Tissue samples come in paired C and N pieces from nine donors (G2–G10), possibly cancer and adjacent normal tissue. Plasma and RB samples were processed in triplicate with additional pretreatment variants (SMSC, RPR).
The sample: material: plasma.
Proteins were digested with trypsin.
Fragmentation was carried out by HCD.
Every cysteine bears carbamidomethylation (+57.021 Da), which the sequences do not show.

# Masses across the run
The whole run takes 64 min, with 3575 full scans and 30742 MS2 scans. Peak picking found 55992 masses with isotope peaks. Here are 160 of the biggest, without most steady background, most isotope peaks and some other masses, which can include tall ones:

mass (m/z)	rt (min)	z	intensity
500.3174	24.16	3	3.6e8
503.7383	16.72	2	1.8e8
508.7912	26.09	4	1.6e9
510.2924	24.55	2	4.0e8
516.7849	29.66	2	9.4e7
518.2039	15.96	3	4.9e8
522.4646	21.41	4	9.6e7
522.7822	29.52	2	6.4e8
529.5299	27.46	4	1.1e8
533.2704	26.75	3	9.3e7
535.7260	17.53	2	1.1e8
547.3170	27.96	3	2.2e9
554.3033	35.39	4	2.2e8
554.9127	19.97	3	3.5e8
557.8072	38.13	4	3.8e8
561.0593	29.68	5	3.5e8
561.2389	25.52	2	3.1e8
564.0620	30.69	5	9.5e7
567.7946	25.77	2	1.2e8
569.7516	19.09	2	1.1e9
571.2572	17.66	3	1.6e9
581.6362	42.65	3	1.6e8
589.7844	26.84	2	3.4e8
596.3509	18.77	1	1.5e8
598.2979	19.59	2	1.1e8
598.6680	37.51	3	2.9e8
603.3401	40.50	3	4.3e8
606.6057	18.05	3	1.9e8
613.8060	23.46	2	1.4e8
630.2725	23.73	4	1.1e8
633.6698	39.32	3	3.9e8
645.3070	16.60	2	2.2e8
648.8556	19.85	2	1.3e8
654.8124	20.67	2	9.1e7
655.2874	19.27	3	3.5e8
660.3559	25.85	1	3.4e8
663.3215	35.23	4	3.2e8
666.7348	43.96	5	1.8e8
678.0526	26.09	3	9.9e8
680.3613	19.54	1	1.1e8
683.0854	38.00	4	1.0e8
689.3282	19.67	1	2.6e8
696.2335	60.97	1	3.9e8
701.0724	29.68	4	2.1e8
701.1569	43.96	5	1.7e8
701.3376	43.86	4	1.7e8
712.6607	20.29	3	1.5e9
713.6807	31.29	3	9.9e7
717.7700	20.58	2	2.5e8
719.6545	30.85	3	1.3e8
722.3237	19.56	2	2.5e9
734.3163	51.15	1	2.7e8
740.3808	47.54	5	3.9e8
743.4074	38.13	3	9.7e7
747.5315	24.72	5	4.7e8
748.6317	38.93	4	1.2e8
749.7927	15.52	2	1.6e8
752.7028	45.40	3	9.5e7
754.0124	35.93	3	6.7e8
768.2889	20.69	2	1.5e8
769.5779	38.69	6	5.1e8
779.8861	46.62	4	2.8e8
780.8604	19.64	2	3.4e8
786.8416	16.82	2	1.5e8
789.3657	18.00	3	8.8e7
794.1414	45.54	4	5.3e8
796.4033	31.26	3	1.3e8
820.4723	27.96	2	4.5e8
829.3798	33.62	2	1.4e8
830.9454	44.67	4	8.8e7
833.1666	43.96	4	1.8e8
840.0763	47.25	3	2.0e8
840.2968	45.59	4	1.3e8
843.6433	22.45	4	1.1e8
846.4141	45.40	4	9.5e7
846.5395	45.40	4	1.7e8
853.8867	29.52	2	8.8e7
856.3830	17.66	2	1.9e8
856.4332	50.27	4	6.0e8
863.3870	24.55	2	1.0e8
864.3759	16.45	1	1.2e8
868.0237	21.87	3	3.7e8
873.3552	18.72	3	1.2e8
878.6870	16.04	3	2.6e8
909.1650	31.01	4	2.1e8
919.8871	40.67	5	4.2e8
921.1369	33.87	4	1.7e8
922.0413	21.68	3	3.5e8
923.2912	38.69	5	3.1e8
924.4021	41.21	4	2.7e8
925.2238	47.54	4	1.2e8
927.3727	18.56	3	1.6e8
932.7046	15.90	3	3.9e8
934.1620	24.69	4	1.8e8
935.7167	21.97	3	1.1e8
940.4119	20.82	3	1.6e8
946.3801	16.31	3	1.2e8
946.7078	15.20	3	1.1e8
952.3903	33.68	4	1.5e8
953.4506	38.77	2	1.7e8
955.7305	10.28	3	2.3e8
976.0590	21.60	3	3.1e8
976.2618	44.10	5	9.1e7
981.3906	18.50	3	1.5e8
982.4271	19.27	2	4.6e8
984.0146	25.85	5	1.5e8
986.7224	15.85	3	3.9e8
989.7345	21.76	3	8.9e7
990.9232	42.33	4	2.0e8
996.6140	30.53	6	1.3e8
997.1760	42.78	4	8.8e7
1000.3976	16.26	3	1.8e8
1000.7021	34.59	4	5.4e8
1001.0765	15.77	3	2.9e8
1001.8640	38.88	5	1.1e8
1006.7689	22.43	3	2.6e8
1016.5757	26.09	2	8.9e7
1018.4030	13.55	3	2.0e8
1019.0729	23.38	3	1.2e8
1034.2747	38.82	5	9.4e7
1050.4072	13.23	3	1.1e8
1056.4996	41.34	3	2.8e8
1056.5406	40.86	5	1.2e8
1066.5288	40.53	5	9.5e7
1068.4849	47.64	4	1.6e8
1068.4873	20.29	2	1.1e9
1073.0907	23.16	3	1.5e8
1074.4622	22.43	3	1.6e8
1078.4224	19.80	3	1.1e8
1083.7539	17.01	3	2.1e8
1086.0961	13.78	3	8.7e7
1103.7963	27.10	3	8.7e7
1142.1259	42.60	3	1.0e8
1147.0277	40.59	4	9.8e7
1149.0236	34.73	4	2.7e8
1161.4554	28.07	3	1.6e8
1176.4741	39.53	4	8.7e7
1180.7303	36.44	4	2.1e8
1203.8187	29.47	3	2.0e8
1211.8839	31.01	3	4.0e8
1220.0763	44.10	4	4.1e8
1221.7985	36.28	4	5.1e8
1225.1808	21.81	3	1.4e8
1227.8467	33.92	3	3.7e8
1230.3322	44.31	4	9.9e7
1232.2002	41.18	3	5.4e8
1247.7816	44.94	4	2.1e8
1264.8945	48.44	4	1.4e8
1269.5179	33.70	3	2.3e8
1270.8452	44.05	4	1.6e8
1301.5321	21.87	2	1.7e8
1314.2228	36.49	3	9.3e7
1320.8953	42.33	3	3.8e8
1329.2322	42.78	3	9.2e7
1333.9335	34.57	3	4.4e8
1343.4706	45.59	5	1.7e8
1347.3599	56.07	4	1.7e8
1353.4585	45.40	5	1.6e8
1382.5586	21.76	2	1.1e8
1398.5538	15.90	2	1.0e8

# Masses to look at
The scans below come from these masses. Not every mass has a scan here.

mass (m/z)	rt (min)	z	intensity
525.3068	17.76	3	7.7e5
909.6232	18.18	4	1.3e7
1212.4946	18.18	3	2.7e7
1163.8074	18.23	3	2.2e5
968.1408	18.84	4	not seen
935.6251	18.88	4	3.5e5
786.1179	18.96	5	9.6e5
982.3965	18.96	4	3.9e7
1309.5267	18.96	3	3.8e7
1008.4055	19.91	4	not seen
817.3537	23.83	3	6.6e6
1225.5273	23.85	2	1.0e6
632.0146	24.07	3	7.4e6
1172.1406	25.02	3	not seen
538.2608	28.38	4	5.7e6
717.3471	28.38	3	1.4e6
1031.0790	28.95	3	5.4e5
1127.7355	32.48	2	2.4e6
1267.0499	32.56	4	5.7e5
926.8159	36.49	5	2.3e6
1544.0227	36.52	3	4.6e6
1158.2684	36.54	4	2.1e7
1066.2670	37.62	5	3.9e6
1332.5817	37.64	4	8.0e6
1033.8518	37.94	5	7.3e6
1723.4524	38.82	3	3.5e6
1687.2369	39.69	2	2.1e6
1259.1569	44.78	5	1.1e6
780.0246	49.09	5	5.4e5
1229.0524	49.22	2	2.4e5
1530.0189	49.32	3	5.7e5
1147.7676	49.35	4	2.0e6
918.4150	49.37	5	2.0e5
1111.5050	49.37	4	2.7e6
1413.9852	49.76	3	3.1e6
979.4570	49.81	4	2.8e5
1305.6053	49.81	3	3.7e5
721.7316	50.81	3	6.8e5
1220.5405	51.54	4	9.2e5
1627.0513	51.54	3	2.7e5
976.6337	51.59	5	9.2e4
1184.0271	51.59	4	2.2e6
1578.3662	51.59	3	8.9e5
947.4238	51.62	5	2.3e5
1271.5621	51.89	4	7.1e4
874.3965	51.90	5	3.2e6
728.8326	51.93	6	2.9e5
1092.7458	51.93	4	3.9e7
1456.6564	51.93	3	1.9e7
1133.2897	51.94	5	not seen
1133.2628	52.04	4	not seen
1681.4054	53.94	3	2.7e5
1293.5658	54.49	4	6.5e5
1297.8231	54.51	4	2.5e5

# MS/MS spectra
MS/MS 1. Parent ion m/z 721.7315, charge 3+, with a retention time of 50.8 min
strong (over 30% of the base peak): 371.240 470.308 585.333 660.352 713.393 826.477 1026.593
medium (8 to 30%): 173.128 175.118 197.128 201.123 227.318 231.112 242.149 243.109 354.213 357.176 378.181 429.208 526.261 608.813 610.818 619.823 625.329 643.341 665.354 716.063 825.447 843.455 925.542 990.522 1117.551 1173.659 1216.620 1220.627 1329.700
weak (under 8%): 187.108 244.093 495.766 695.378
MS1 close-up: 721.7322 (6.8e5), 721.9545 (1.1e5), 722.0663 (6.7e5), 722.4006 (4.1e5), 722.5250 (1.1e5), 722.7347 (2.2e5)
Ion assignments: int LS-CO at 173.128, y1 at 175.118, b2 at 187.108, int VP at 197.128, int LS at 201.123, int LQ at 242.149, int NQ at 243.109, int QD at 244.093, y3-NH3 at 354.213, int LQD at 357.176, y3 at 371.240, b4 at 429.208, y4 at 470.308, y5 at 585.333, b6-H2O at 625.329, b6 at 643.341, y6-H2O at 695.378, y6 at 713.393, b8-H2O at 825.447, y7 at 826.477, b8 at 843.455, y8 at 925.542, b9 at 990.522, y9 at 1026.593, y10 at 1173.659, b11-H2O at 1220.627
Possible sequences:
* VSNQTLSLFFTVLQDVPVR (high, 99%)

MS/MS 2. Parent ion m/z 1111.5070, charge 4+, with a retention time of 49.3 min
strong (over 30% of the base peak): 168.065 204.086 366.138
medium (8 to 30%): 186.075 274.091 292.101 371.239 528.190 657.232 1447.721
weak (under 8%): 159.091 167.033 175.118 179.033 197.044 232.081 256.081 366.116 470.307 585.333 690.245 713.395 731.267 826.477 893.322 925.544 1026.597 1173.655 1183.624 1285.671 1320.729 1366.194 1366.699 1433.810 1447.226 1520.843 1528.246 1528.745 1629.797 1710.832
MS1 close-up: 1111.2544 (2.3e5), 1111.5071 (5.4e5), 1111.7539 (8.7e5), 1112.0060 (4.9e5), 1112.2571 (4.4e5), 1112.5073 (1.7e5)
Ion assignments: HexNAc-2H2O oxonium at 168.065, y1 at 175.118, HexNAc-H2O oxonium at 186.075, HexNAc oxonium at 204.086, NeuAc-H2O oxonium at 274.091, NeuAc oxonium at 292.101, HexHexNAc oxonium at 366.138, y3 at 371.239, y4 at 470.307, Hex2HexNAc oxonium at 528.190, y5 at 585.333, HexHexNAcNeuAc oxonium at 657.232, y6 at 713.395, y7 at 826.477, y8 at 925.544, y9 at 1026.597, y10 at 1173.655, Y1++ at 1183.624, y11 at 1320.729, Y3++ at 1366.194, Y3++ iso1 at 1366.699, y12 at 1433.810, Y4++ at 1447.226, Y4++ iso1 at 1447.721, y13 at 1520.843, Y5++ at 1528.246, Y5++ iso1 at 1528.745
Possible sequences:
* VSN(+2278.81)QTLSLFFTVLQDVPVR as its M+1 isotope (fairly high, 90%)

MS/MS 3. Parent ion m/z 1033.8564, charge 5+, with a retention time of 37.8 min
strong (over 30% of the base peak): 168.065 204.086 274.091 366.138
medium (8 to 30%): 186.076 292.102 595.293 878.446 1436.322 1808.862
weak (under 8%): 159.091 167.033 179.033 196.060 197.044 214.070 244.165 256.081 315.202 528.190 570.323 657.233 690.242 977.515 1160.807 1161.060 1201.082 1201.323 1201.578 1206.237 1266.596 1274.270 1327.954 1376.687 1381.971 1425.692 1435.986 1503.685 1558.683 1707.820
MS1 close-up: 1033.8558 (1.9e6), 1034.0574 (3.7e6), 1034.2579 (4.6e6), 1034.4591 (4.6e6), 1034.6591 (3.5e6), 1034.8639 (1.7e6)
Ion assignments: nothing assigned
Possible sequences: no reliable match

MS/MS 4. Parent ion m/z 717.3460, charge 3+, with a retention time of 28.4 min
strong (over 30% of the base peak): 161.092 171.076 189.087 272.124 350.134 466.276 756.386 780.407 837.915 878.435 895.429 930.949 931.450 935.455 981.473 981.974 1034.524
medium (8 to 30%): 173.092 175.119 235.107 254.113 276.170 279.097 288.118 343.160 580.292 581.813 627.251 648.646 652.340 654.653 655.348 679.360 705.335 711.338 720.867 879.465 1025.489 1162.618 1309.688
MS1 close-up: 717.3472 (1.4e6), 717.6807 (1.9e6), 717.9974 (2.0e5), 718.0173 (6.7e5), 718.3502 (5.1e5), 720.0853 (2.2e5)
Ion assignments: a2 at 161.092, b2-H2O at 171.076, int TA at 173.092, y1 at 175.119, b2 at 189.087, int YA at 235.107, b3-H2O at 272.124, int FK at 276.170, int DY at 279.097, int TAD at 288.118, b4-H2O at 343.160, int ADY at 350.134, y3 at 466.276, y10++ at 581.813, y5 at 652.340, y17+++ at 654.653, y11++ at 655.348, parent-H2O+++ at 711.338, y12++ at 720.867, y13++ at 756.386, y14++ at 837.915, y7 at 878.435, y15++ at 895.429, y16++ at 930.949, y16++ iso1 at 931.450, y8 at 935.455, y17++ at 981.473, y17++ iso1 at 981.974, y9 at 1034.524, y10 at 1162.618, y11 at 1309.688
Possible sequences:
* TSTADYAMFKVGPEADKYR (high, 99%)

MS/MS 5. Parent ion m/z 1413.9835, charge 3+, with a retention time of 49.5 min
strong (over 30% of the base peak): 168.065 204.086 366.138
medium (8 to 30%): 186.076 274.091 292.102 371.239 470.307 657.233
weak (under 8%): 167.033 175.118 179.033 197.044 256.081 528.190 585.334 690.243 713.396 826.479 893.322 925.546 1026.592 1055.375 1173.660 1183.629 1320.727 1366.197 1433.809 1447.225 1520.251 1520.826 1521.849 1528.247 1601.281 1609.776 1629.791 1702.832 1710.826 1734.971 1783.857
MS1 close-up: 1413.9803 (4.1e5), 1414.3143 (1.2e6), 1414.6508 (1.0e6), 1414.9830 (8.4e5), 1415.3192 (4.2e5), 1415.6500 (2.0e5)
Ion assignments: HexNAc-2H2O oxonium at 168.065, y1 at 175.118, HexNAc-H2O oxonium at 186.076, HexNAc oxonium at 204.086, HexHexNAc oxonium at 366.138, y3 at 371.239, y4 at 470.307, Hex2HexNAc oxonium at 528.190, y5 at 585.334, y6 at 713.396, y7 at 826.479, y8 at 925.546, y9 at 1026.592, y10 at 1173.660, Y1++ at 1183.629, y11 at 1320.727, Y3++ at 1366.197, y12 at 1433.809, Y4++ at 1447.225, Y5++ at 1528.247, y15 at 1734.971
Possible sequences:
* VSNQTLSLFFTVLQDVPVR, glycosylated (about 2077 Da of glycan, composition uncertain) (fairly high, 90%)

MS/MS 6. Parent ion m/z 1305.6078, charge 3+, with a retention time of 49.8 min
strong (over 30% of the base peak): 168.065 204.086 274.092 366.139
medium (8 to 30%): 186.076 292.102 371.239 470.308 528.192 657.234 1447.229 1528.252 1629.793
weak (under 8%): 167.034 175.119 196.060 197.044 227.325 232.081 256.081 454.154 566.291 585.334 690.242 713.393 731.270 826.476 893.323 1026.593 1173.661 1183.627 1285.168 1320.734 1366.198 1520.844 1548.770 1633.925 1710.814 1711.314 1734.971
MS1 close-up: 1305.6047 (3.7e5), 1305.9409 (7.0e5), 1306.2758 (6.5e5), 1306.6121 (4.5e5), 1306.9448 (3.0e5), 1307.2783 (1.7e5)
Ion assignments: HexNAc-2H2O oxonium at 168.065, y1 at 175.119, HexNAc-H2O oxonium at 186.076, HexNAc oxonium at 204.086, NeuAc-H2O oxonium at 274.092, NeuAc oxonium at 292.102, HexHexNAc oxonium at 366.139, y3 at 371.239, y4 at 470.308, Hex2HexNAc oxonium at 528.192, y5 at 585.334, HexHexNAcNeuAc oxonium at 657.234, y6 at 713.393, y7 at 826.476, y9 at 1026.593, y10 at 1173.661, Y1++ at 1183.627, Y2++ at 1285.168, y11 at 1320.734, Y3++ at 1366.198, Y4++ at 1447.229, y13 at 1520.844, Y5++ at 1528.252, y14 at 1633.925, y15 at 1734.971
Possible sequences:
* VSN(+1751.62)QTLSLFFTVLQDVPVR (fairly high, 90%)

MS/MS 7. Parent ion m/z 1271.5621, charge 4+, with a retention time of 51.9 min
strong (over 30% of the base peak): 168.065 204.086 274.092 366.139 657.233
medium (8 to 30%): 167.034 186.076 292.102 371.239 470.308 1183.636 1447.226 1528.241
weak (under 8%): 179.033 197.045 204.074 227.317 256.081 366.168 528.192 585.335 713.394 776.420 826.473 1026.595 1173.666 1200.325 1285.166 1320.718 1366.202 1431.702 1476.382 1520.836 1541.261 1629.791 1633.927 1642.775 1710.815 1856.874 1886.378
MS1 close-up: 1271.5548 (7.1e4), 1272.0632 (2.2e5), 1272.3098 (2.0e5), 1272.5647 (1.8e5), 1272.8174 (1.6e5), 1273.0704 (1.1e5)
Ion assignments: HexNAc-2H2O oxonium at 168.065, HexNAc-H2O oxonium at 186.076, HexNAc oxonium at 204.086, NeuAc-H2O oxonium at 274.092, NeuAc oxonium at 292.102, HexHexNAc oxonium at 366.139, y3 at 371.239, y4 at 470.308, Hex2HexNAc oxonium at 528.192, y5 at 585.335, HexHexNAcNeuAc oxonium at 657.233, y6 at 713.394, y7 at 826.473, y9 at 1026.595, y10 at 1173.666, Y1++ at 1183.636, Y2++ at 1285.166, y11 at 1320.718, Y3++ at 1366.202, Y4++ at 1447.226, y13 at 1520.836, Y5++ at 1528.241, y14 at 1633.927
Possible sequences:
* VSNQTLSLFFTVLQDVPVR plus an N-glycan near 2920 Da; its composition is open (fairly high, 90%)

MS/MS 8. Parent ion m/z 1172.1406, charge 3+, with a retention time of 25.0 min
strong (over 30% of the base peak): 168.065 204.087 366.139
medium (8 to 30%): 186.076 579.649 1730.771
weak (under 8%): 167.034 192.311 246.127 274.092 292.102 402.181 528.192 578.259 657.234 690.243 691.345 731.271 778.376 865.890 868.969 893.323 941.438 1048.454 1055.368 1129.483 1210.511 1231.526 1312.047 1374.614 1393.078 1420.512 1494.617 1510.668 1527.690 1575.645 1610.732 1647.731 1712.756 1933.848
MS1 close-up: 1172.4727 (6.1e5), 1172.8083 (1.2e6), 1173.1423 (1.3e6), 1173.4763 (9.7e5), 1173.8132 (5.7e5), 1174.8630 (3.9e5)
Ion assignments: HexNAc-2H2O oxonium at 168.065, HexNAc-H2O oxonium at 186.076, HexNAc oxonium at 204.087, a2 at 246.127, NeuAc-H2O oxonium at 274.092, NeuAc oxonium at 292.102, HexHexNAc oxonium at 366.139, b3 at 402.181, Hex2HexNAc oxonium at 528.192, y5 at 578.259, HexHexNAcNeuAc oxonium at 657.234, y6 at 691.345, y7 at 778.376, Y1++ at 865.890, y8 at 941.438, Y3++ at 1048.454, Y4++ at 1129.483, b10 at 1210.511, Y0 at 1527.690, Y1 at 1730.771, Y2 at 1933.848
Possible sequences:
* CIQANYSLMENGK, glycosylated (about 1986 Da of glycan, composition uncertain), taking the precursor as the M+1 isotope peak (fairly high, 90%)

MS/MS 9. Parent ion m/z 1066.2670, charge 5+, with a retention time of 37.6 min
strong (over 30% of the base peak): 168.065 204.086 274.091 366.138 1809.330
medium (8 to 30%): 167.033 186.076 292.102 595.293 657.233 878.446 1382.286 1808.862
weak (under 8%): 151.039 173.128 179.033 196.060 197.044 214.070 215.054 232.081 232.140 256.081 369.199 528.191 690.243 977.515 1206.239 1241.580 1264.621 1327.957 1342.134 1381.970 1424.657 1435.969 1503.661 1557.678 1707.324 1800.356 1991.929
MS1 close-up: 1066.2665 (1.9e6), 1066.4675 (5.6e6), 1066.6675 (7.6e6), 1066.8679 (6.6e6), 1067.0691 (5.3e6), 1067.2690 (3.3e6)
Ion assignments: HexNAc-2H2O oxonium at 168.065, a2 at 173.128, HexNAc-H2O oxonium at 186.076, HexNAc oxonium at 204.086, y2 at 232.140, NeuAc-H2O oxonium at 274.091, NeuAc oxonium at 292.102, HexHexNAc oxonium at 366.138, y3 at 369.199, Hex2HexNAc oxonium at 528.191, y5 at 595.293, HexHexNAcNeuAc oxonium at 657.233, y8 at 878.446, y9 at 977.515, Y1+++ at 1206.239, y23++ at 1241.580, y12 at 1264.621, Y3+++ at 1327.957, Y4+++ at 1381.970, y13 at 1424.657, Y0++ at 1707.324, Y1++ at 1808.862
Possible sequences:
* SLGNVNFTVSAEALESQELCGTEVPSVPEHGR with an N-glycan of about 1914 Da, composition not settled (fairly high, 90%)

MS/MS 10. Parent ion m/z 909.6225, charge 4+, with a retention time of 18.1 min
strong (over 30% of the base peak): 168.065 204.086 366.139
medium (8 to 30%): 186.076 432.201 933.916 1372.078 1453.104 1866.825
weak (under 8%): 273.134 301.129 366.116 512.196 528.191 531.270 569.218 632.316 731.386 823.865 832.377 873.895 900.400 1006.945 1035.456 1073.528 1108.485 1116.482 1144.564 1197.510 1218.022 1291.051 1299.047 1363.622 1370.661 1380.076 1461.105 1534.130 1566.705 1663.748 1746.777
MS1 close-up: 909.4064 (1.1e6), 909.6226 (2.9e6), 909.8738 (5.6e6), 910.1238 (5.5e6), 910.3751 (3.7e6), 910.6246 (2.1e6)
Ion assignments: HexNAc-2H2O oxonium at 168.065, HexNAc-H2O oxonium at 186.076, HexNAc oxonium at 204.086, a2 at 273.134, b2 at 301.129, HexHexNAc oxonium at 366.139, y3 at 432.201, HexHexNAcFuc oxonium at 512.196, Hex2HexNAc oxonium at 528.191, y4 at 531.270, y5 at 632.316, y6 at 731.386, Y0++ at 832.377, Y1++ at 933.916, Y1+Fuc++ at 1006.945, Y2++ at 1035.456, Y2+Fuc++ at 1108.485, Y3++ at 1116.482, Y4++ at 1197.510, y12 at 1363.622, Y0 at 1663.748, Y1 at 1866.825
Possible sequences:
* HYTN(+1971.72)SSQDVTVPCR (fairly high, 90%)

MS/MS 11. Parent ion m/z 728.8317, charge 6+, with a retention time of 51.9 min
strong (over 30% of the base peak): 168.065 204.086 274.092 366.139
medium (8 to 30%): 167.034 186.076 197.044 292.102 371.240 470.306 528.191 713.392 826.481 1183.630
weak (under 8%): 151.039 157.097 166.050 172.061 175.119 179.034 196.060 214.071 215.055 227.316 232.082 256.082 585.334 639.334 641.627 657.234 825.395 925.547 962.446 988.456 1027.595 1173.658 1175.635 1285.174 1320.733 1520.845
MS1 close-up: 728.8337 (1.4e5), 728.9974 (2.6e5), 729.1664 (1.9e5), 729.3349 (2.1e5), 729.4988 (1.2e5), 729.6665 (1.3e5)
Ion assignments: HexNAc-2H2O oxonium at 168.065, y1 at 175.119, HexNAc-H2O oxonium at 186.076, HexNAc oxonium at 204.086, NeuAc-H2O oxonium at 274.092, NeuAc oxonium at 292.102, HexHexNAc oxonium at 366.139, y3 at 371.240, y4 at 470.306, Hex2HexNAc oxonium at 528.191, y5 at 585.334, HexHexNAcNeuAc oxonium at 657.234, y6 at 713.392, y7 at 826.481, y8 at 925.547, y10 at 1173.658, Y1++ at 1183.630, Y2++ at 1285.174, y11 at 1320.733, y13 at 1520.845
Possible sequences:
* VSN(+2204.77)QTLSLFFTVLQDVPVR (fairly high, 90%)

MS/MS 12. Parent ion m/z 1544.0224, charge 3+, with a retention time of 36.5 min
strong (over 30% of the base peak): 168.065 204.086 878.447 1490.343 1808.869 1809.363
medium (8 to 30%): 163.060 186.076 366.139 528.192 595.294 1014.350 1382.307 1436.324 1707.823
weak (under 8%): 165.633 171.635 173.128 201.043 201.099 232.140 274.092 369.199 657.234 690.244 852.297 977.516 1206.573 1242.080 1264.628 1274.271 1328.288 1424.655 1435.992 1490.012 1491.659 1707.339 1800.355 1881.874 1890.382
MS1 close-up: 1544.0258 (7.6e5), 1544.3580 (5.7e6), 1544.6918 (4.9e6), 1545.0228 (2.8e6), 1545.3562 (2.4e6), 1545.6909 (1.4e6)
Ion assignments: HexNAc-2H2O oxonium at 168.065, a2 at 173.128, HexNAc-H2O oxonium at 186.076, HexNAc oxonium at 204.086, y2 at 232.140, HexHexNAc oxonium at 366.139, y3 at 369.199, Hex2HexNAc oxonium at 528.192, y5 at 595.294, y8 at 878.447, y9 at 977.516, y12 at 1264.628, y13 at 1424.655, Y5+++ at 1435.992, Y1++ at 1808.869, Y1++ iso1 at 1809.363, y17 at 1881.874
Possible sequences:
* SLGNVNFTVSAEALESQELCGTEVPSVPEHGR, glycosylated (about 1216 Da of glycan, composition uncertain) (fairly high, 90%)

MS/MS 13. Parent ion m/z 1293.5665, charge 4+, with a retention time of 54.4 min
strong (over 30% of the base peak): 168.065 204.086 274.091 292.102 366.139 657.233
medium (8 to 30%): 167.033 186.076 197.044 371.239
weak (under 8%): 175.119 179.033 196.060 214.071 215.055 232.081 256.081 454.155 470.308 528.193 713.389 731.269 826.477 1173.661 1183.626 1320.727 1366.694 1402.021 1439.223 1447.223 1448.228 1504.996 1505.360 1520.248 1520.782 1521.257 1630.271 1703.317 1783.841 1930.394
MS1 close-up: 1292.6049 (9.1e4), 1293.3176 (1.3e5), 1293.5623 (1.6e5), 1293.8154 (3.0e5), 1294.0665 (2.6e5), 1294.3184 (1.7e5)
Ion assignments: HexNAc-2H2O oxonium at 168.065, y1 at 175.119, HexNAc-H2O oxonium at 186.076, HexNAc oxonium at 204.086, NeuAc-H2O oxonium at 274.091, NeuAc oxonium at 292.102, HexHexNAc oxonium at 366.139, y3 at 371.239, y4 at 470.308, Hex2HexNAc oxonium at 528.193, HexHexNAcNeuAc oxonium at 657.233, y6 at 713.389, y7 at 826.477, y10 at 1173.661, Y1++ at 1183.626, y11 at 1320.727, Y4++ at 1447.223
Possible sequences:
* VSNQTLSLFFTVLQDVPVR, glycosylated (about 3008 Da of glycan, composition uncertain) (fairly high, 90%)

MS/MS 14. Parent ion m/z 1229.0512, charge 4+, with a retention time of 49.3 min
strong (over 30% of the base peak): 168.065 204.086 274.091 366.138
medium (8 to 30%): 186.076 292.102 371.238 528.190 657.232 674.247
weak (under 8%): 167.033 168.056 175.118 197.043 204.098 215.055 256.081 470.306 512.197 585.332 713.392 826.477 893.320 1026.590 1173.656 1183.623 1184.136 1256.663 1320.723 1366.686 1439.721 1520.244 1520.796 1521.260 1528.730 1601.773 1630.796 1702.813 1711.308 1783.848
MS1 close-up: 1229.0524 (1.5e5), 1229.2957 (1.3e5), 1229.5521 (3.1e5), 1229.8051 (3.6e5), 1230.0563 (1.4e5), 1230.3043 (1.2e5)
Ion assignments: HexNAc-2H2O oxonium at 168.065, y1 at 175.118, HexNAc-H2O oxonium at 186.076, HexNAc oxonium at 204.086, NeuAc-H2O oxonium at 274.091, NeuAc oxonium at 292.102, HexHexNAc oxonium at 366.138, y3 at 371.238, y4 at 470.306, HexHexNAcFuc oxonium at 512.197, Hex2HexNAc oxonium at 528.190, y5 at 585.332, HexHexNAcNeuAc oxonium at 657.232, y6 at 713.392, y7 at 826.477, y9 at 1026.590, y10 at 1173.656, Y1++ at 1183.623, Y1+Fuc++ at 1256.663, y11 at 1320.723
Possible sequences:
* VSN(+2748.97)QTLSLFFTVLQDVPVR as its M+1 isotope (fairly high, 90%)

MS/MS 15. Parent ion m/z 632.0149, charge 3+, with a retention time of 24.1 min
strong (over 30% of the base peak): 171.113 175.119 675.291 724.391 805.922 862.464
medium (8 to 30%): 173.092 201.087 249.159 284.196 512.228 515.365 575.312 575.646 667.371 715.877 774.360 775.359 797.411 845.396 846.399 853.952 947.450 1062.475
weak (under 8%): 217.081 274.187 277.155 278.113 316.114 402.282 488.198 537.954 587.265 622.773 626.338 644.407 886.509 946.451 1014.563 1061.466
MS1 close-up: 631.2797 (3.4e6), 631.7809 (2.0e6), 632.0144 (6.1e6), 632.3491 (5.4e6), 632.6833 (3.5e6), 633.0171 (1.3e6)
Ion assignments: b2 at 171.113, y1 at 175.119, int LY-CO at 249.159, y2 at 274.187, int LY at 277.155, int YN at 278.113, b3 at 284.196, y3 at 402.282, y4 at 515.365, y13+++ at 575.312, y13+++ iso1 at 575.646, parent-NH3+++ at 626.338, y5 at 644.407, y10++ at 667.371, y11-NH3++ at 715.877, y11++ at 724.391, y12-NH3++ at 797.411, y12++ at 805.922, y13-NH3++ at 853.952, y13++ at 862.464, y7 at 886.509, y8 at 1014.563
Possible sequences:
* AVLYNYRQNQELKVR (high, 99%)

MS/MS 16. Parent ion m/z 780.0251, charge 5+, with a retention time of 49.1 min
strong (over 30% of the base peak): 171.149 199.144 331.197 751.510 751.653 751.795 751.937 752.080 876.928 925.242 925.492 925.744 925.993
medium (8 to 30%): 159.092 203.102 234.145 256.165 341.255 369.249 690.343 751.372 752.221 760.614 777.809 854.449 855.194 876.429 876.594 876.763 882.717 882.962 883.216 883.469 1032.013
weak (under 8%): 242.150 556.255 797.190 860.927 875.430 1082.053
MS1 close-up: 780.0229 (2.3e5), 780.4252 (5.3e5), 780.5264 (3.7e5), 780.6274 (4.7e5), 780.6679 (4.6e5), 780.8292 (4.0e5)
Ion assignments: imm W at 159.092, a2 at 171.149, b2 at 199.144, y2 at 234.145, b3 at 256.165, y3 at 331.197, a4 at 341.255, b4 at 369.249, y6 at 690.343, y8 at 875.430, y17++ at 1032.013
Possible sequences:
* VVGLIQDLKPNTIMVLVNYIHFKAQWANPFDPSK (low, 60%)

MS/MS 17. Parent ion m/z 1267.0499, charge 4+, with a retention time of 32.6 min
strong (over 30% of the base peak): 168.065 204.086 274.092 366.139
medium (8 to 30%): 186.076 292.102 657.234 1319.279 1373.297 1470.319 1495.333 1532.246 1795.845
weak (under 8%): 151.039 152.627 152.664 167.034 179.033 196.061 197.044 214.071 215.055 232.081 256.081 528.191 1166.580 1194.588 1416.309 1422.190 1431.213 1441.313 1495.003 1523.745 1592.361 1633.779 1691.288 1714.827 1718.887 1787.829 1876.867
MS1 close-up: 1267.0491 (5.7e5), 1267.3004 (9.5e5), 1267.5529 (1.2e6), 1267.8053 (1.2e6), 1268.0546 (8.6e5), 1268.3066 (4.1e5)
Ion assignments: nothing assigned
Possible sequences: not identified

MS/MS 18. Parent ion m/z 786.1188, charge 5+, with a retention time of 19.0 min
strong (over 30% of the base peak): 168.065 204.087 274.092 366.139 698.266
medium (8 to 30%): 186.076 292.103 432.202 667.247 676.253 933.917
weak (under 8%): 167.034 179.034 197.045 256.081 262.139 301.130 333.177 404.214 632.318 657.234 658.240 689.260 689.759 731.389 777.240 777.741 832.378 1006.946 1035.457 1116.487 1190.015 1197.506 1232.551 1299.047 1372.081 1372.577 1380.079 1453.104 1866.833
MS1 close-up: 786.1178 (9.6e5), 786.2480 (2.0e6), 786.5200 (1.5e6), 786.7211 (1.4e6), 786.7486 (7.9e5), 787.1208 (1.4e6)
Ion assignments: HexNAc-2H2O oxonium at 168.065, HexNAc-H2O oxonium at 186.076, HexNAc oxonium at 204.087, NeuAc-H2O oxonium at 274.092, NeuAc oxonium at 292.103, b2 at 301.130, HexHexNAc oxonium at 366.139, y3 at 432.202, y5 at 632.318, HexHexNAcNeuAc oxonium at 657.234, y6 at 731.389, Y0++ at 832.378, Y1++ at 933.917, Y1+Fuc++ at 1006.946, Y2++ at 1035.457, Y3++ at 1116.487, Y4++ at 1197.506, b11 at 1232.551, Y1 at 1866.833
Possible sequences:
* HYTN(+2262.81)SSQDVTVPCR (fairly high, 90%)

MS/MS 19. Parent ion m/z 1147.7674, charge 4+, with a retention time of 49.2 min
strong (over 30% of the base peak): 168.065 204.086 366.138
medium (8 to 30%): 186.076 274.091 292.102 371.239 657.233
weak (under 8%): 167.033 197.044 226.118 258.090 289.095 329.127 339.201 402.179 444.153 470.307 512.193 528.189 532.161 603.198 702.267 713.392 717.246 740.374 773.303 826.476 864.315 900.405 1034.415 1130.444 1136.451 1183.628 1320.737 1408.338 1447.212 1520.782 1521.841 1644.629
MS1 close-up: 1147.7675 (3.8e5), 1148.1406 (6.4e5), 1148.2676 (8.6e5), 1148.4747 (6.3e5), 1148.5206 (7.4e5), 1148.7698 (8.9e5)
Ion assignments: HexNAc-2H2O oxonium at 168.065, HexNAc-H2O oxonium at 186.076, HexNAc oxonium at 204.086, NeuAc-H2O oxonium at 274.091, NeuAc oxonium at 292.102, HexHexNAc oxonium at 366.138, y3 at 371.239, y4 at 470.307, HexHexNAcFuc oxonium at 512.193, Hex2HexNAc oxonium at 528.189, HexHexNAcNeuAc oxonium at 657.233, y6 at 713.392, y7 at 826.476, Y1++ at 1183.628, y11 at 1320.737, Y4++ at 1447.212
Possible sequences:
* VSN(+2424.87)QTLSLFFTVLQDVPVR (fairly high, 90%)

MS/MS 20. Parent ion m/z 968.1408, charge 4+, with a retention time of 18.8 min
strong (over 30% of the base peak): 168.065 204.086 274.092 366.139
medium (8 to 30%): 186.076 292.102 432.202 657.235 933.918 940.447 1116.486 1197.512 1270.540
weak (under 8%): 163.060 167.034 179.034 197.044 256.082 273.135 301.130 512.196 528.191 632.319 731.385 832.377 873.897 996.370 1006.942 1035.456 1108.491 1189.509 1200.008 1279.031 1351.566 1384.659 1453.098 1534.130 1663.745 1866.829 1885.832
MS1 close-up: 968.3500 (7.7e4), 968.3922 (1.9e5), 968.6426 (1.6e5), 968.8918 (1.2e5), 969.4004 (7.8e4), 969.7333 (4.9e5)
Ion assignments: HexNAc-2H2O oxonium at 168.065, HexNAc-H2O oxonium at 186.076, HexNAc oxonium at 204.086, a2 at 273.135, NeuAc-H2O oxonium at 274.092, NeuAc oxonium at 292.102, b2 at 301.130, HexHexNAc oxonium at 366.139, y3 at 432.202, HexHexNAcFuc oxonium at 512.196, Hex2HexNAc oxonium at 528.191, y5 at 632.319, HexHexNAcNeuAc oxonium at 657.235, y6 at 731.385, Y0++ at 832.377, Y1++ at 933.918, Y1+Fuc++ at 1006.942, Y2++ at 1035.456, Y2+Fuc++ at 1108.491, Y3++ at 1116.486, Y4++ at 1197.512, Y0 at 1663.745, Y1 at 1866.829
Possible sequences:
* HYTNSSQDVTVPCR, glycosylated (about 2206 Da of glycan, composition uncertain) (fairly high, 90%)

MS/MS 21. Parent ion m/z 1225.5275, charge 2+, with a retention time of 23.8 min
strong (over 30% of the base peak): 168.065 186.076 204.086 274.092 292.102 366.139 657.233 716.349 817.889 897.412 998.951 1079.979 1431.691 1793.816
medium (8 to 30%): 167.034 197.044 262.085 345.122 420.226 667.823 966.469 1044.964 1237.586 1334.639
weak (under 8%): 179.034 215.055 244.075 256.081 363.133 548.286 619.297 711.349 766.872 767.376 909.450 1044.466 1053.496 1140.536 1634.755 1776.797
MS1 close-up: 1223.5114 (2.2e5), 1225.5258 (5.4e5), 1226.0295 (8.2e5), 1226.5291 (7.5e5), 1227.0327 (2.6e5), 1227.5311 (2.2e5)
Ion assignments: HexNAc-2H2O oxonium at 168.065, HexNAc-H2O oxonium at 186.076, HexNAc oxonium at 204.086, b2-H2O at 244.075, b2 at 262.085, NeuAc-H2O oxonium at 274.092, NeuAc oxonium at 292.102, b3-H2O at 345.122, b3 at 363.133, HexHexNAc oxonium at 366.139, y3 at 420.226, y4 at 548.286, y11++ at 619.297, HexHexNAcNeuAc oxonium at 657.233, y12++ at 667.823, y5 at 711.349, y13++ at 716.349, y14++ at 766.872, y14++ iso1 at 767.376, Y0++ at 897.412, y7 at 909.450, y8 at 966.469, Y1++ at 998.951, y9 at 1053.496, y10 at 1140.536, y11 at 1237.586, y12 at 1334.639, y13 at 1431.691, Y0 at 1793.816
Possible sequences:
* CTTPPPSSGPTYQCLK + O-linked sugar of composition HexNAc1Hex1NeuAc1 (+656.228 Da) (site open) (fairly high, 90%)

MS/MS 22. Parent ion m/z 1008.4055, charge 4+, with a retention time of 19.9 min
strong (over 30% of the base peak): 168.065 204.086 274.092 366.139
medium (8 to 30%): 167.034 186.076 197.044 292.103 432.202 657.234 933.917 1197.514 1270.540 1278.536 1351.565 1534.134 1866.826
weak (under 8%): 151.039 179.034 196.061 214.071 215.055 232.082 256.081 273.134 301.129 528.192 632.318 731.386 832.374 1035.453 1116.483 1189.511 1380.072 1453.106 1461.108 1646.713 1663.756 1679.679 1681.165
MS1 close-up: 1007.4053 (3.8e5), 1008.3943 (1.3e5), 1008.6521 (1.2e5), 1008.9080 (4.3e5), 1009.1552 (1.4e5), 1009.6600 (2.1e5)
Ion assignments: HexNAc-2H2O oxonium at 168.065, HexNAc-H2O oxonium at 186.076, HexNAc oxonium at 204.086, a2 at 273.134, NeuAc-H2O oxonium at 274.092, NeuAc oxonium at 292.103, b2 at 301.129, HexHexNAc oxonium at 366.139, y3 at 432.202, Hex2HexNAc oxonium at 528.192, y5 at 632.318, HexHexNAcNeuAc oxonium at 657.234, y6 at 731.386, Y0++ at 832.374, Y1++ at 933.917, Y2++ at 1035.453, Y3++ at 1116.483, Y4++ at 1197.514, Y5++ at 1278.536, Y0 at 1663.756, Y1 at 1866.826
Possible sequences:
* HYTNSSQDVTVPCR carrying about 2367 Da of N-glycan of unsettled composition (fairly high, 90%)

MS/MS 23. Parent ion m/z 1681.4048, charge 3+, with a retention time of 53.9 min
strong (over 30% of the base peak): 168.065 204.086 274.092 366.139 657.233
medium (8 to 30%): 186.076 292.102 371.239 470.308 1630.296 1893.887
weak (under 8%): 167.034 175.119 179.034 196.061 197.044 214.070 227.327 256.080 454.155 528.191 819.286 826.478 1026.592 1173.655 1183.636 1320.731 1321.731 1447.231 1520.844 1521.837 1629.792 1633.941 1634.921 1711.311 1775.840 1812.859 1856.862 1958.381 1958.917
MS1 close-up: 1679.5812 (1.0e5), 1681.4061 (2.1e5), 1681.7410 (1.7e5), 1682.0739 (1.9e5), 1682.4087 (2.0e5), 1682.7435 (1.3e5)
Ion assignments: HexNAc-2H2O oxonium at 168.065, y1 at 175.119, HexNAc-H2O oxonium at 186.076, HexNAc oxonium at 204.086, NeuAc-H2O oxonium at 274.092, NeuAc oxonium at 292.102, HexHexNAc oxonium at 366.139, y3 at 371.239, y4 at 470.308, Hex2HexNAc oxonium at 528.191, HexHexNAcNeuAc oxonium at 657.233, y7 at 826.478, y9 at 1026.592, y10 at 1173.655, Y1++ at 1183.636, y11 at 1320.731, y11 iso1 at 1321.731, Y4++ at 1447.231, y13 at 1520.844, y13 iso1 at 1521.837, y14 at 1633.941
Possible sequences:
* VSNQTLSLFFTVLQDVPVR plus an N-glycan near 2879 Da; its composition is open (fairly high, 90%)

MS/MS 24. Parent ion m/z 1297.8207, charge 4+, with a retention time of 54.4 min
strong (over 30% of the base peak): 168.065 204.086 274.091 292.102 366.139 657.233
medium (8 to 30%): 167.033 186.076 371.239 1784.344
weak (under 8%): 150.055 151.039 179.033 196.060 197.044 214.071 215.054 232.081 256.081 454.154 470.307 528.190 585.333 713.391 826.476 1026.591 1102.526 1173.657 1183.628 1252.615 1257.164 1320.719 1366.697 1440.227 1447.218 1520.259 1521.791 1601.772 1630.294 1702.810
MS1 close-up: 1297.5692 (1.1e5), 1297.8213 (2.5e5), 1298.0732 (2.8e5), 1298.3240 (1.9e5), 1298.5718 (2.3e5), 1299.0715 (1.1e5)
Ion assignments: HexNAc-2H2O oxonium at 168.065, HexNAc-H2O oxonium at 186.076, HexNAc oxonium at 204.086, NeuAc-H2O oxonium at 274.091, NeuAc oxonium at 292.102, HexHexNAc oxonium at 366.139, y3 at 371.239, y4 at 470.307, Hex2HexNAc oxonium at 528.190, y5 at 585.333, HexHexNAcNeuAc oxonium at 657.233, y6 at 713.391, y7 at 826.476, y9 at 1026.591, y10 at 1173.657, Y1++ at 1183.628, y11 at 1320.719, Y4++ at 1447.218
Possible sequences:
* VSN(+3023.05)QTLSLFFTVLQDVPVR as its M+2 isotope (fairly high, 90%)

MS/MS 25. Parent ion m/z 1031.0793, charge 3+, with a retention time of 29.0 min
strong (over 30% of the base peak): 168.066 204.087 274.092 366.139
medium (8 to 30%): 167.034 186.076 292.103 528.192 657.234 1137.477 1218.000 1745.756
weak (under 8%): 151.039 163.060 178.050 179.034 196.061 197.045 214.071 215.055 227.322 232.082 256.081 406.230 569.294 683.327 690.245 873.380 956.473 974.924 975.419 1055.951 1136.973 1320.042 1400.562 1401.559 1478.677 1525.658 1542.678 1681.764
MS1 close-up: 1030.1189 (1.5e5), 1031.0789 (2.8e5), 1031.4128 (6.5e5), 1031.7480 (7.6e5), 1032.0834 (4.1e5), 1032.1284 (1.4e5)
Ion assignments: nothing assigned
Possible sequences: unidentified

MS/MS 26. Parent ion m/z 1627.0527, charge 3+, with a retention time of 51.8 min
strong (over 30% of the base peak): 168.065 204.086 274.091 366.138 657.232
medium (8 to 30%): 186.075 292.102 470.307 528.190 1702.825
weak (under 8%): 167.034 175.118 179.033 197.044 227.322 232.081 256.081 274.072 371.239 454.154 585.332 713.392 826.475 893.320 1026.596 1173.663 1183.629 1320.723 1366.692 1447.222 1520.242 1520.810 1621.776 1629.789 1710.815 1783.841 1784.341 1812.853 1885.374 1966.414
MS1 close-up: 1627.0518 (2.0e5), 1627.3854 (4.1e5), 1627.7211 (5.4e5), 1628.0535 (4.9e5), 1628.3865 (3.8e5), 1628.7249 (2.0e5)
Ion assignments: HexNAc-2H2O oxonium at 168.065, y1 at 175.118, HexNAc-H2O oxonium at 186.075, HexNAc oxonium at 204.086, NeuAc-H2O oxonium at 274.091, NeuAc oxonium at 292.102, HexHexNAc oxonium at 366.138, y3 at 371.239, y4 at 470.307, Hex2HexNAc oxonium at 528.190, y5 at 585.332, HexHexNAcNeuAc oxonium at 657.232, y6 at 713.392, y7 at 826.475, y9 at 1026.596, y10 at 1173.663, Y1++ at 1183.629, y11 at 1320.723, Y4++ at 1447.222
Possible sequences:
* VSN(+2715.96)QTLSLFFTVLQDVPVR (fairly high, 90%)

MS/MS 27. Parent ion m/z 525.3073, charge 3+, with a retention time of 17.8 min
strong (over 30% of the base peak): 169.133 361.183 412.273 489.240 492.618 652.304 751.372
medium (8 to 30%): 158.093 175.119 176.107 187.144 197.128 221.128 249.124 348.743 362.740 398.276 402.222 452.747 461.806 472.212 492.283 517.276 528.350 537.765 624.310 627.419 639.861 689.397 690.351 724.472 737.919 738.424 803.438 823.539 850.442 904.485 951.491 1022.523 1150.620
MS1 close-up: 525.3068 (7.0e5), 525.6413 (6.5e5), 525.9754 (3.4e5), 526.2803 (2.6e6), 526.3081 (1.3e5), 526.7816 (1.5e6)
Ion assignments: y1-NH3 at 158.093, a2 at 169.133, y1 at 175.119, b2 at 197.128, y3 at 361.183, b7++ at 362.740, b8++ at 412.273, b9++ at 461.806, y4-NH3 at 472.212, y4 at 489.240, y13+++ at 492.283, y13+++ iso1 at 492.618, y11++ at 639.861, y5 at 652.304, y12++ at 689.397, b7 at 724.472, y13++ at 737.919, y13++ iso1 at 738.424, y6 at 751.372, b8 at 823.539, y7 at 850.442, y8 at 951.491, y9 at 1022.523, y10 at 1150.620
Possible sequences:
* VPVKKATVVYQGER (high, 99%)

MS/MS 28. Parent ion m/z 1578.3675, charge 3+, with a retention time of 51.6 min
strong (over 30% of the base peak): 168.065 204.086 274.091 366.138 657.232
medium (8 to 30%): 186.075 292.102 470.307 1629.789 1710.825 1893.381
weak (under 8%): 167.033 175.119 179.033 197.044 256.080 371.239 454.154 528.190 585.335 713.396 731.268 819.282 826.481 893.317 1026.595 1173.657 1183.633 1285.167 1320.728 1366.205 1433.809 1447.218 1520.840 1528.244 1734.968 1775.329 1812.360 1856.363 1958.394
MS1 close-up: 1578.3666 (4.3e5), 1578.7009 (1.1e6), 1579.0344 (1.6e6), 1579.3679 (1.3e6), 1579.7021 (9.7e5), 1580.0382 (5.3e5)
Ion assignments: HexNAc-2H2O oxonium at 168.065, y1 at 175.119, HexNAc-H2O oxonium at 186.075, HexNAc oxonium at 204.086, NeuAc-H2O oxonium at 274.091, NeuAc oxonium at 292.102, HexHexNAc oxonium at 366.138, y3 at 371.239, y4 at 470.307, Hex2HexNAc oxonium at 528.190, y5 at 585.335, HexHexNAcNeuAc oxonium at 657.232, y6 at 713.396, y7 at 826.481, y9 at 1026.595, y10 at 1173.657, Y1++ at 1183.633, Y2++ at 1285.167, y11 at 1320.728, Y3++ at 1366.205, y12 at 1433.809, Y4++ at 1447.218, y13 at 1520.840, Y5++ at 1528.244, y15 at 1734.968
Possible sequences:
* VSN(+2569.90)QTLSLFFTVLQDVPVR (fairly high, 90%)

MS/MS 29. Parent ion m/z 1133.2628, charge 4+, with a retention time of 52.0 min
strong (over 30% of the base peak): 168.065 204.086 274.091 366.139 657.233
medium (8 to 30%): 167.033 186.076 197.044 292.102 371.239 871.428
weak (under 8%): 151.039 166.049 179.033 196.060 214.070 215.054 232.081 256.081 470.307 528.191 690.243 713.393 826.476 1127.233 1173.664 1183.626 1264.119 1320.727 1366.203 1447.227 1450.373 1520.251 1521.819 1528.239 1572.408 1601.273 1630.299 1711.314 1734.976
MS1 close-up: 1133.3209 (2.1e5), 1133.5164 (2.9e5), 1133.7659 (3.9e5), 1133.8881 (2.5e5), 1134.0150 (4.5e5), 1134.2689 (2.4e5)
Ion assignments: HexNAc-2H2O oxonium at 168.065, HexNAc-H2O oxonium at 186.076, HexNAc oxonium at 204.086, NeuAc-H2O oxonium at 274.091, NeuAc oxonium at 292.102, HexHexNAc oxonium at 366.139, y3 at 371.239, y4 at 470.307, Hex2HexNAc oxonium at 528.191, HexHexNAcNeuAc oxonium at 657.233, y6 at 713.393, y7 at 826.476, y10 at 1173.664, Y1++ at 1183.626, y11 at 1320.727, Y3++ at 1366.203, Y4++ at 1447.227, Y5++ at 1528.239, y15 at 1734.976
Possible sequences:
* VSNQTLSLFFTVLQDVPVR with an N-glycan of about 2367 Da, composition not settled (fairly high, 90%)

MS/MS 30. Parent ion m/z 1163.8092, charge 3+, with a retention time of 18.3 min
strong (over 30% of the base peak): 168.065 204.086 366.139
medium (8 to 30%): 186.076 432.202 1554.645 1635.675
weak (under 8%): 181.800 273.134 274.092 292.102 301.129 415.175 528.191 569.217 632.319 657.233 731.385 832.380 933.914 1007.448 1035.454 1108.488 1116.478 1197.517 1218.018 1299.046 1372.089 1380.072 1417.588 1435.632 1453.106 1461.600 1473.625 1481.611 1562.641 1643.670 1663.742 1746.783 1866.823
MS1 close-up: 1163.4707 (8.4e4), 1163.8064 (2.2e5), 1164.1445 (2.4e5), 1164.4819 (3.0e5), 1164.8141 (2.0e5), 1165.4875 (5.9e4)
Ion assignments: HexNAc-2H2O oxonium at 168.065, HexNAc-H2O oxonium at 186.076, HexNAc oxonium at 204.086, a2 at 273.134, b2 at 301.129, HexHexNAc oxonium at 366.139, y3-NH3 at 415.175, y3 at 432.202, Hex2HexNAc oxonium at 528.191, y5 at 632.319, y6 at 731.385, Y0++ at 832.380, Y1++ at 933.914, Y2++ at 1035.454, b10-NH3 at 1116.478, Y4++ at 1197.517, Y0 at 1663.742, Y1 at 1866.823
Possible sequences:
* HYTNSSQDVTVPCR, glycosylated (about 1826 Da of glycan, composition uncertain) (fairly high, 90%)

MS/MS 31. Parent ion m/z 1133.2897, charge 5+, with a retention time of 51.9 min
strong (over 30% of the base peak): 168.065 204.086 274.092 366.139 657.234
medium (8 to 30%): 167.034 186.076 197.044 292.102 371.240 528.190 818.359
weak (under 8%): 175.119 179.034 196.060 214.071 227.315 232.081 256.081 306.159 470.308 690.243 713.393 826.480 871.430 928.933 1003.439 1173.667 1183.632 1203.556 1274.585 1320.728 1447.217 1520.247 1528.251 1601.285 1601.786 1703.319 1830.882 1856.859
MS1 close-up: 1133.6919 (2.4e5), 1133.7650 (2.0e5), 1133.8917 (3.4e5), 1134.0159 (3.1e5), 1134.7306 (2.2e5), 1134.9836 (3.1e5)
Ion assignments: nothing assigned
Possible sequences: not identified

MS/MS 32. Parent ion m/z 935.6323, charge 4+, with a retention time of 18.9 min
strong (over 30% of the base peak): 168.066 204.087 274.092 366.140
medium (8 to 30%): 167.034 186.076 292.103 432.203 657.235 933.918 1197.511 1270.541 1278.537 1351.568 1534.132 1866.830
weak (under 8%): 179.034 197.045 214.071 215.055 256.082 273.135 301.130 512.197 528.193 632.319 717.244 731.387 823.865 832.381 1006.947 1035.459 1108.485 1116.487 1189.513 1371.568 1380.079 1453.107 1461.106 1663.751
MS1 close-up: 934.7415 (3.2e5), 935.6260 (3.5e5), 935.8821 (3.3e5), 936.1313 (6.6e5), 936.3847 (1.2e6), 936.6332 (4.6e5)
Ion assignments: HexNAc-2H2O oxonium at 168.066, HexNAc-H2O oxonium at 186.076, HexNAc oxonium at 204.087, a2 at 273.135, NeuAc-H2O oxonium at 274.092, NeuAc oxonium at 292.103, b2 at 301.130, HexHexNAc oxonium at 366.140, y3 at 432.203, Hex2HexNAc oxonium at 528.193, y5 at 632.319, HexHexNAcNeuAc oxonium at 657.235, y6 at 731.387, Y0++ at 832.381, Y1++ at 933.918, Y2++ at 1035.459, Y3++ at 1116.487, Y4++ at 1197.511, Y5++ at 1278.537, Y0 at 1663.751, Y1 at 1866.830
Possible sequences:
* HYTNSSQDVTVPCR carrying about 2076 Da of N-glycan of unsettled composition (fairly high, 90%)

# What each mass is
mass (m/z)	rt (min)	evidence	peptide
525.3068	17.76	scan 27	VPVKKATVVYQGER
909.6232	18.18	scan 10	HYTN(+1971.72)SSQDVTVPCR
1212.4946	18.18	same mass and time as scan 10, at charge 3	HYTN(+1971.72)SSQDVTVPCR
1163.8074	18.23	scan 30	HYTNSSQDVTVPCR with an N-glycan of about 1826 Da, composition not settled
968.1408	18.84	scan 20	HYTNSSQDVTVPCR carrying about 2206 Da of N-glycan of unsettled composition
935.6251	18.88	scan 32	HYTNSSQDVTVPCR, glycosylated (about 2076 Da of glycan, composition uncertain)
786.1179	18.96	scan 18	HYTN(+2262.81)SSQDVTVPCR
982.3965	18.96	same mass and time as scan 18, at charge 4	HYTN(+2262.81)SSQDVTVPCR
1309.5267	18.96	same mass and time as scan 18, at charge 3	HYTN(+2262.81)SSQDVTVPCR
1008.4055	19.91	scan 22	HYTNSSQDVTVPCR carrying about 2367 Da of N-glycan of unsettled composition
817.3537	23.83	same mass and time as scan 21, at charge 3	CTTPPPSSGPTYQCLK and O-linked sugar of composition HexNAc1Hex1NeuAc1 (+656.228 Da), position not fixed by the fragments
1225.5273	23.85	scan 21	CTTPPPSSGPTYQCLK and O-linked sugar of composition HexNAc1Hex1NeuAc1 (+656.228 Da), position not fixed by the fragments
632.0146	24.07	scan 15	AVLYNYRQNQELKVR
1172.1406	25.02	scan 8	CIQANYSLMENGK with an N-glycan of about 1986 Da, composition not settled, taking the precursor as the M+1 isotope peak
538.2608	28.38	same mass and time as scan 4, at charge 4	TSTADYAMFKVGPEADKYR
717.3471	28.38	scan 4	TSTADYAMFKVGPEADKYR
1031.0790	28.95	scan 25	unlabelled
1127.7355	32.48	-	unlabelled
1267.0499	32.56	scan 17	unlabelled
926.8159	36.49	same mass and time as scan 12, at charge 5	SLGNVNFTVSAEALESQELCGTEVPSVPEHGR, glycosylated (about 1216 Da of glycan, composition uncertain)
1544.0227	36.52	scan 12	SLGNVNFTVSAEALESQELCGTEVPSVPEHGR plus an N-glycan near 1216 Da; its composition is open
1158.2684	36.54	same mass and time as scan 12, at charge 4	SLGNVNFTVSAEALESQELCGTEVPSVPEHGR plus an N-glycan near 1216 Da; its composition is open
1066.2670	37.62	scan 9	SLGNVNFTVSAEALESQELCGTEVPSVPEHGR carrying about 1914 Da of N-glycan of unsettled composition
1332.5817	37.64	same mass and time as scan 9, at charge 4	SLGNVNFTVSAEALESQELCGTEVPSVPEHGR, glycosylated (about 1914 Da of glycan, composition uncertain)
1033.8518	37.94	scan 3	unlabelled
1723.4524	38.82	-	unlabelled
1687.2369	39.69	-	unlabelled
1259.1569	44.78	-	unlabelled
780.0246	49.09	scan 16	VVGLIQDLKPNTIMVLVNYIHFKAQWANPFDPSK (uncertain)
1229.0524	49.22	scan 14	VSN(+2748.97)QTLSLFFTVLQDVPVR as its M+1 isotope
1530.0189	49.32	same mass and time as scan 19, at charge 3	VSN(+2424.87)QTLSLFFTVLQDVPVR
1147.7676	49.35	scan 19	VSN(+2424.87)QTLSLFFTVLQDVPVR
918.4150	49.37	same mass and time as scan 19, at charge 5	VSN(+2424.87)QTLSLFFTVLQDVPVR
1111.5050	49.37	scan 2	VSN(+2278.81)QTLSLFFTVLQDVPVR as its M+1 isotope
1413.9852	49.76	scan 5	VSNQTLSLFFTVLQDVPVR, glycosylated (about 2077 Da of glycan, composition uncertain)
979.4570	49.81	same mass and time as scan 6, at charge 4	VSN(+1751.62)QTLSLFFTVLQDVPVR
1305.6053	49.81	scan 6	VSN(+1751.62)QTLSLFFTVLQDVPVR
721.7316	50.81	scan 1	VSNQTLSLFFTVLQDVPVR
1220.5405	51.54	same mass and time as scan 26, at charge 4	VSN(+2715.96)QTLSLFFTVLQDVPVR
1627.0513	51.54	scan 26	VSN(+2715.96)QTLSLFFTVLQDVPVR
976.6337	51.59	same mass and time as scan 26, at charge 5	VSN(+2715.96)QTLSLFFTVLQDVPVR
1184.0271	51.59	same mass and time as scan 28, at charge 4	VSN(+2569.90)QTLSLFFTVLQDVPVR
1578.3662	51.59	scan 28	VSN(+2569.90)QTLSLFFTVLQDVPVR
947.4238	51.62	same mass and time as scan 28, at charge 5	VSN(+2569.90)QTLSLFFTVLQDVPVR
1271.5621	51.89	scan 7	VSNQTLSLFFTVLQDVPVR plus an N-glycan near 2920 Da; its composition is open
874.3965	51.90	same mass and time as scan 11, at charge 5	VSN(+2204.77)QTLSLFFTVLQDVPVR
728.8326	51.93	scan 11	VSN(+2204.77)QTLSLFFTVLQDVPVR
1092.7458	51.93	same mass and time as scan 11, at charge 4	VSN(+2204.77)QTLSLFFTVLQDVPVR
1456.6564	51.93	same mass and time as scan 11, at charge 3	VSN(+2204.77)QTLSLFFTVLQDVPVR
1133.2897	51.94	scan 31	unlabelled
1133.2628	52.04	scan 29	VSNQTLSLFFTVLQDVPVR carrying about 2367 Da of N-glycan of unsettled composition
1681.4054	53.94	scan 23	VSNQTLSLFFTVLQDVPVR carrying about 2879 Da of N-glycan of unsettled composition
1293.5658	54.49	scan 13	VSNQTLSLFFTVLQDVPVR, glycosylated (about 3008 Da of glycan, composition uncertain)
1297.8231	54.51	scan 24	VSN(+3023.05)QTLSLFFTVLQDVPVR as its M+2 isotope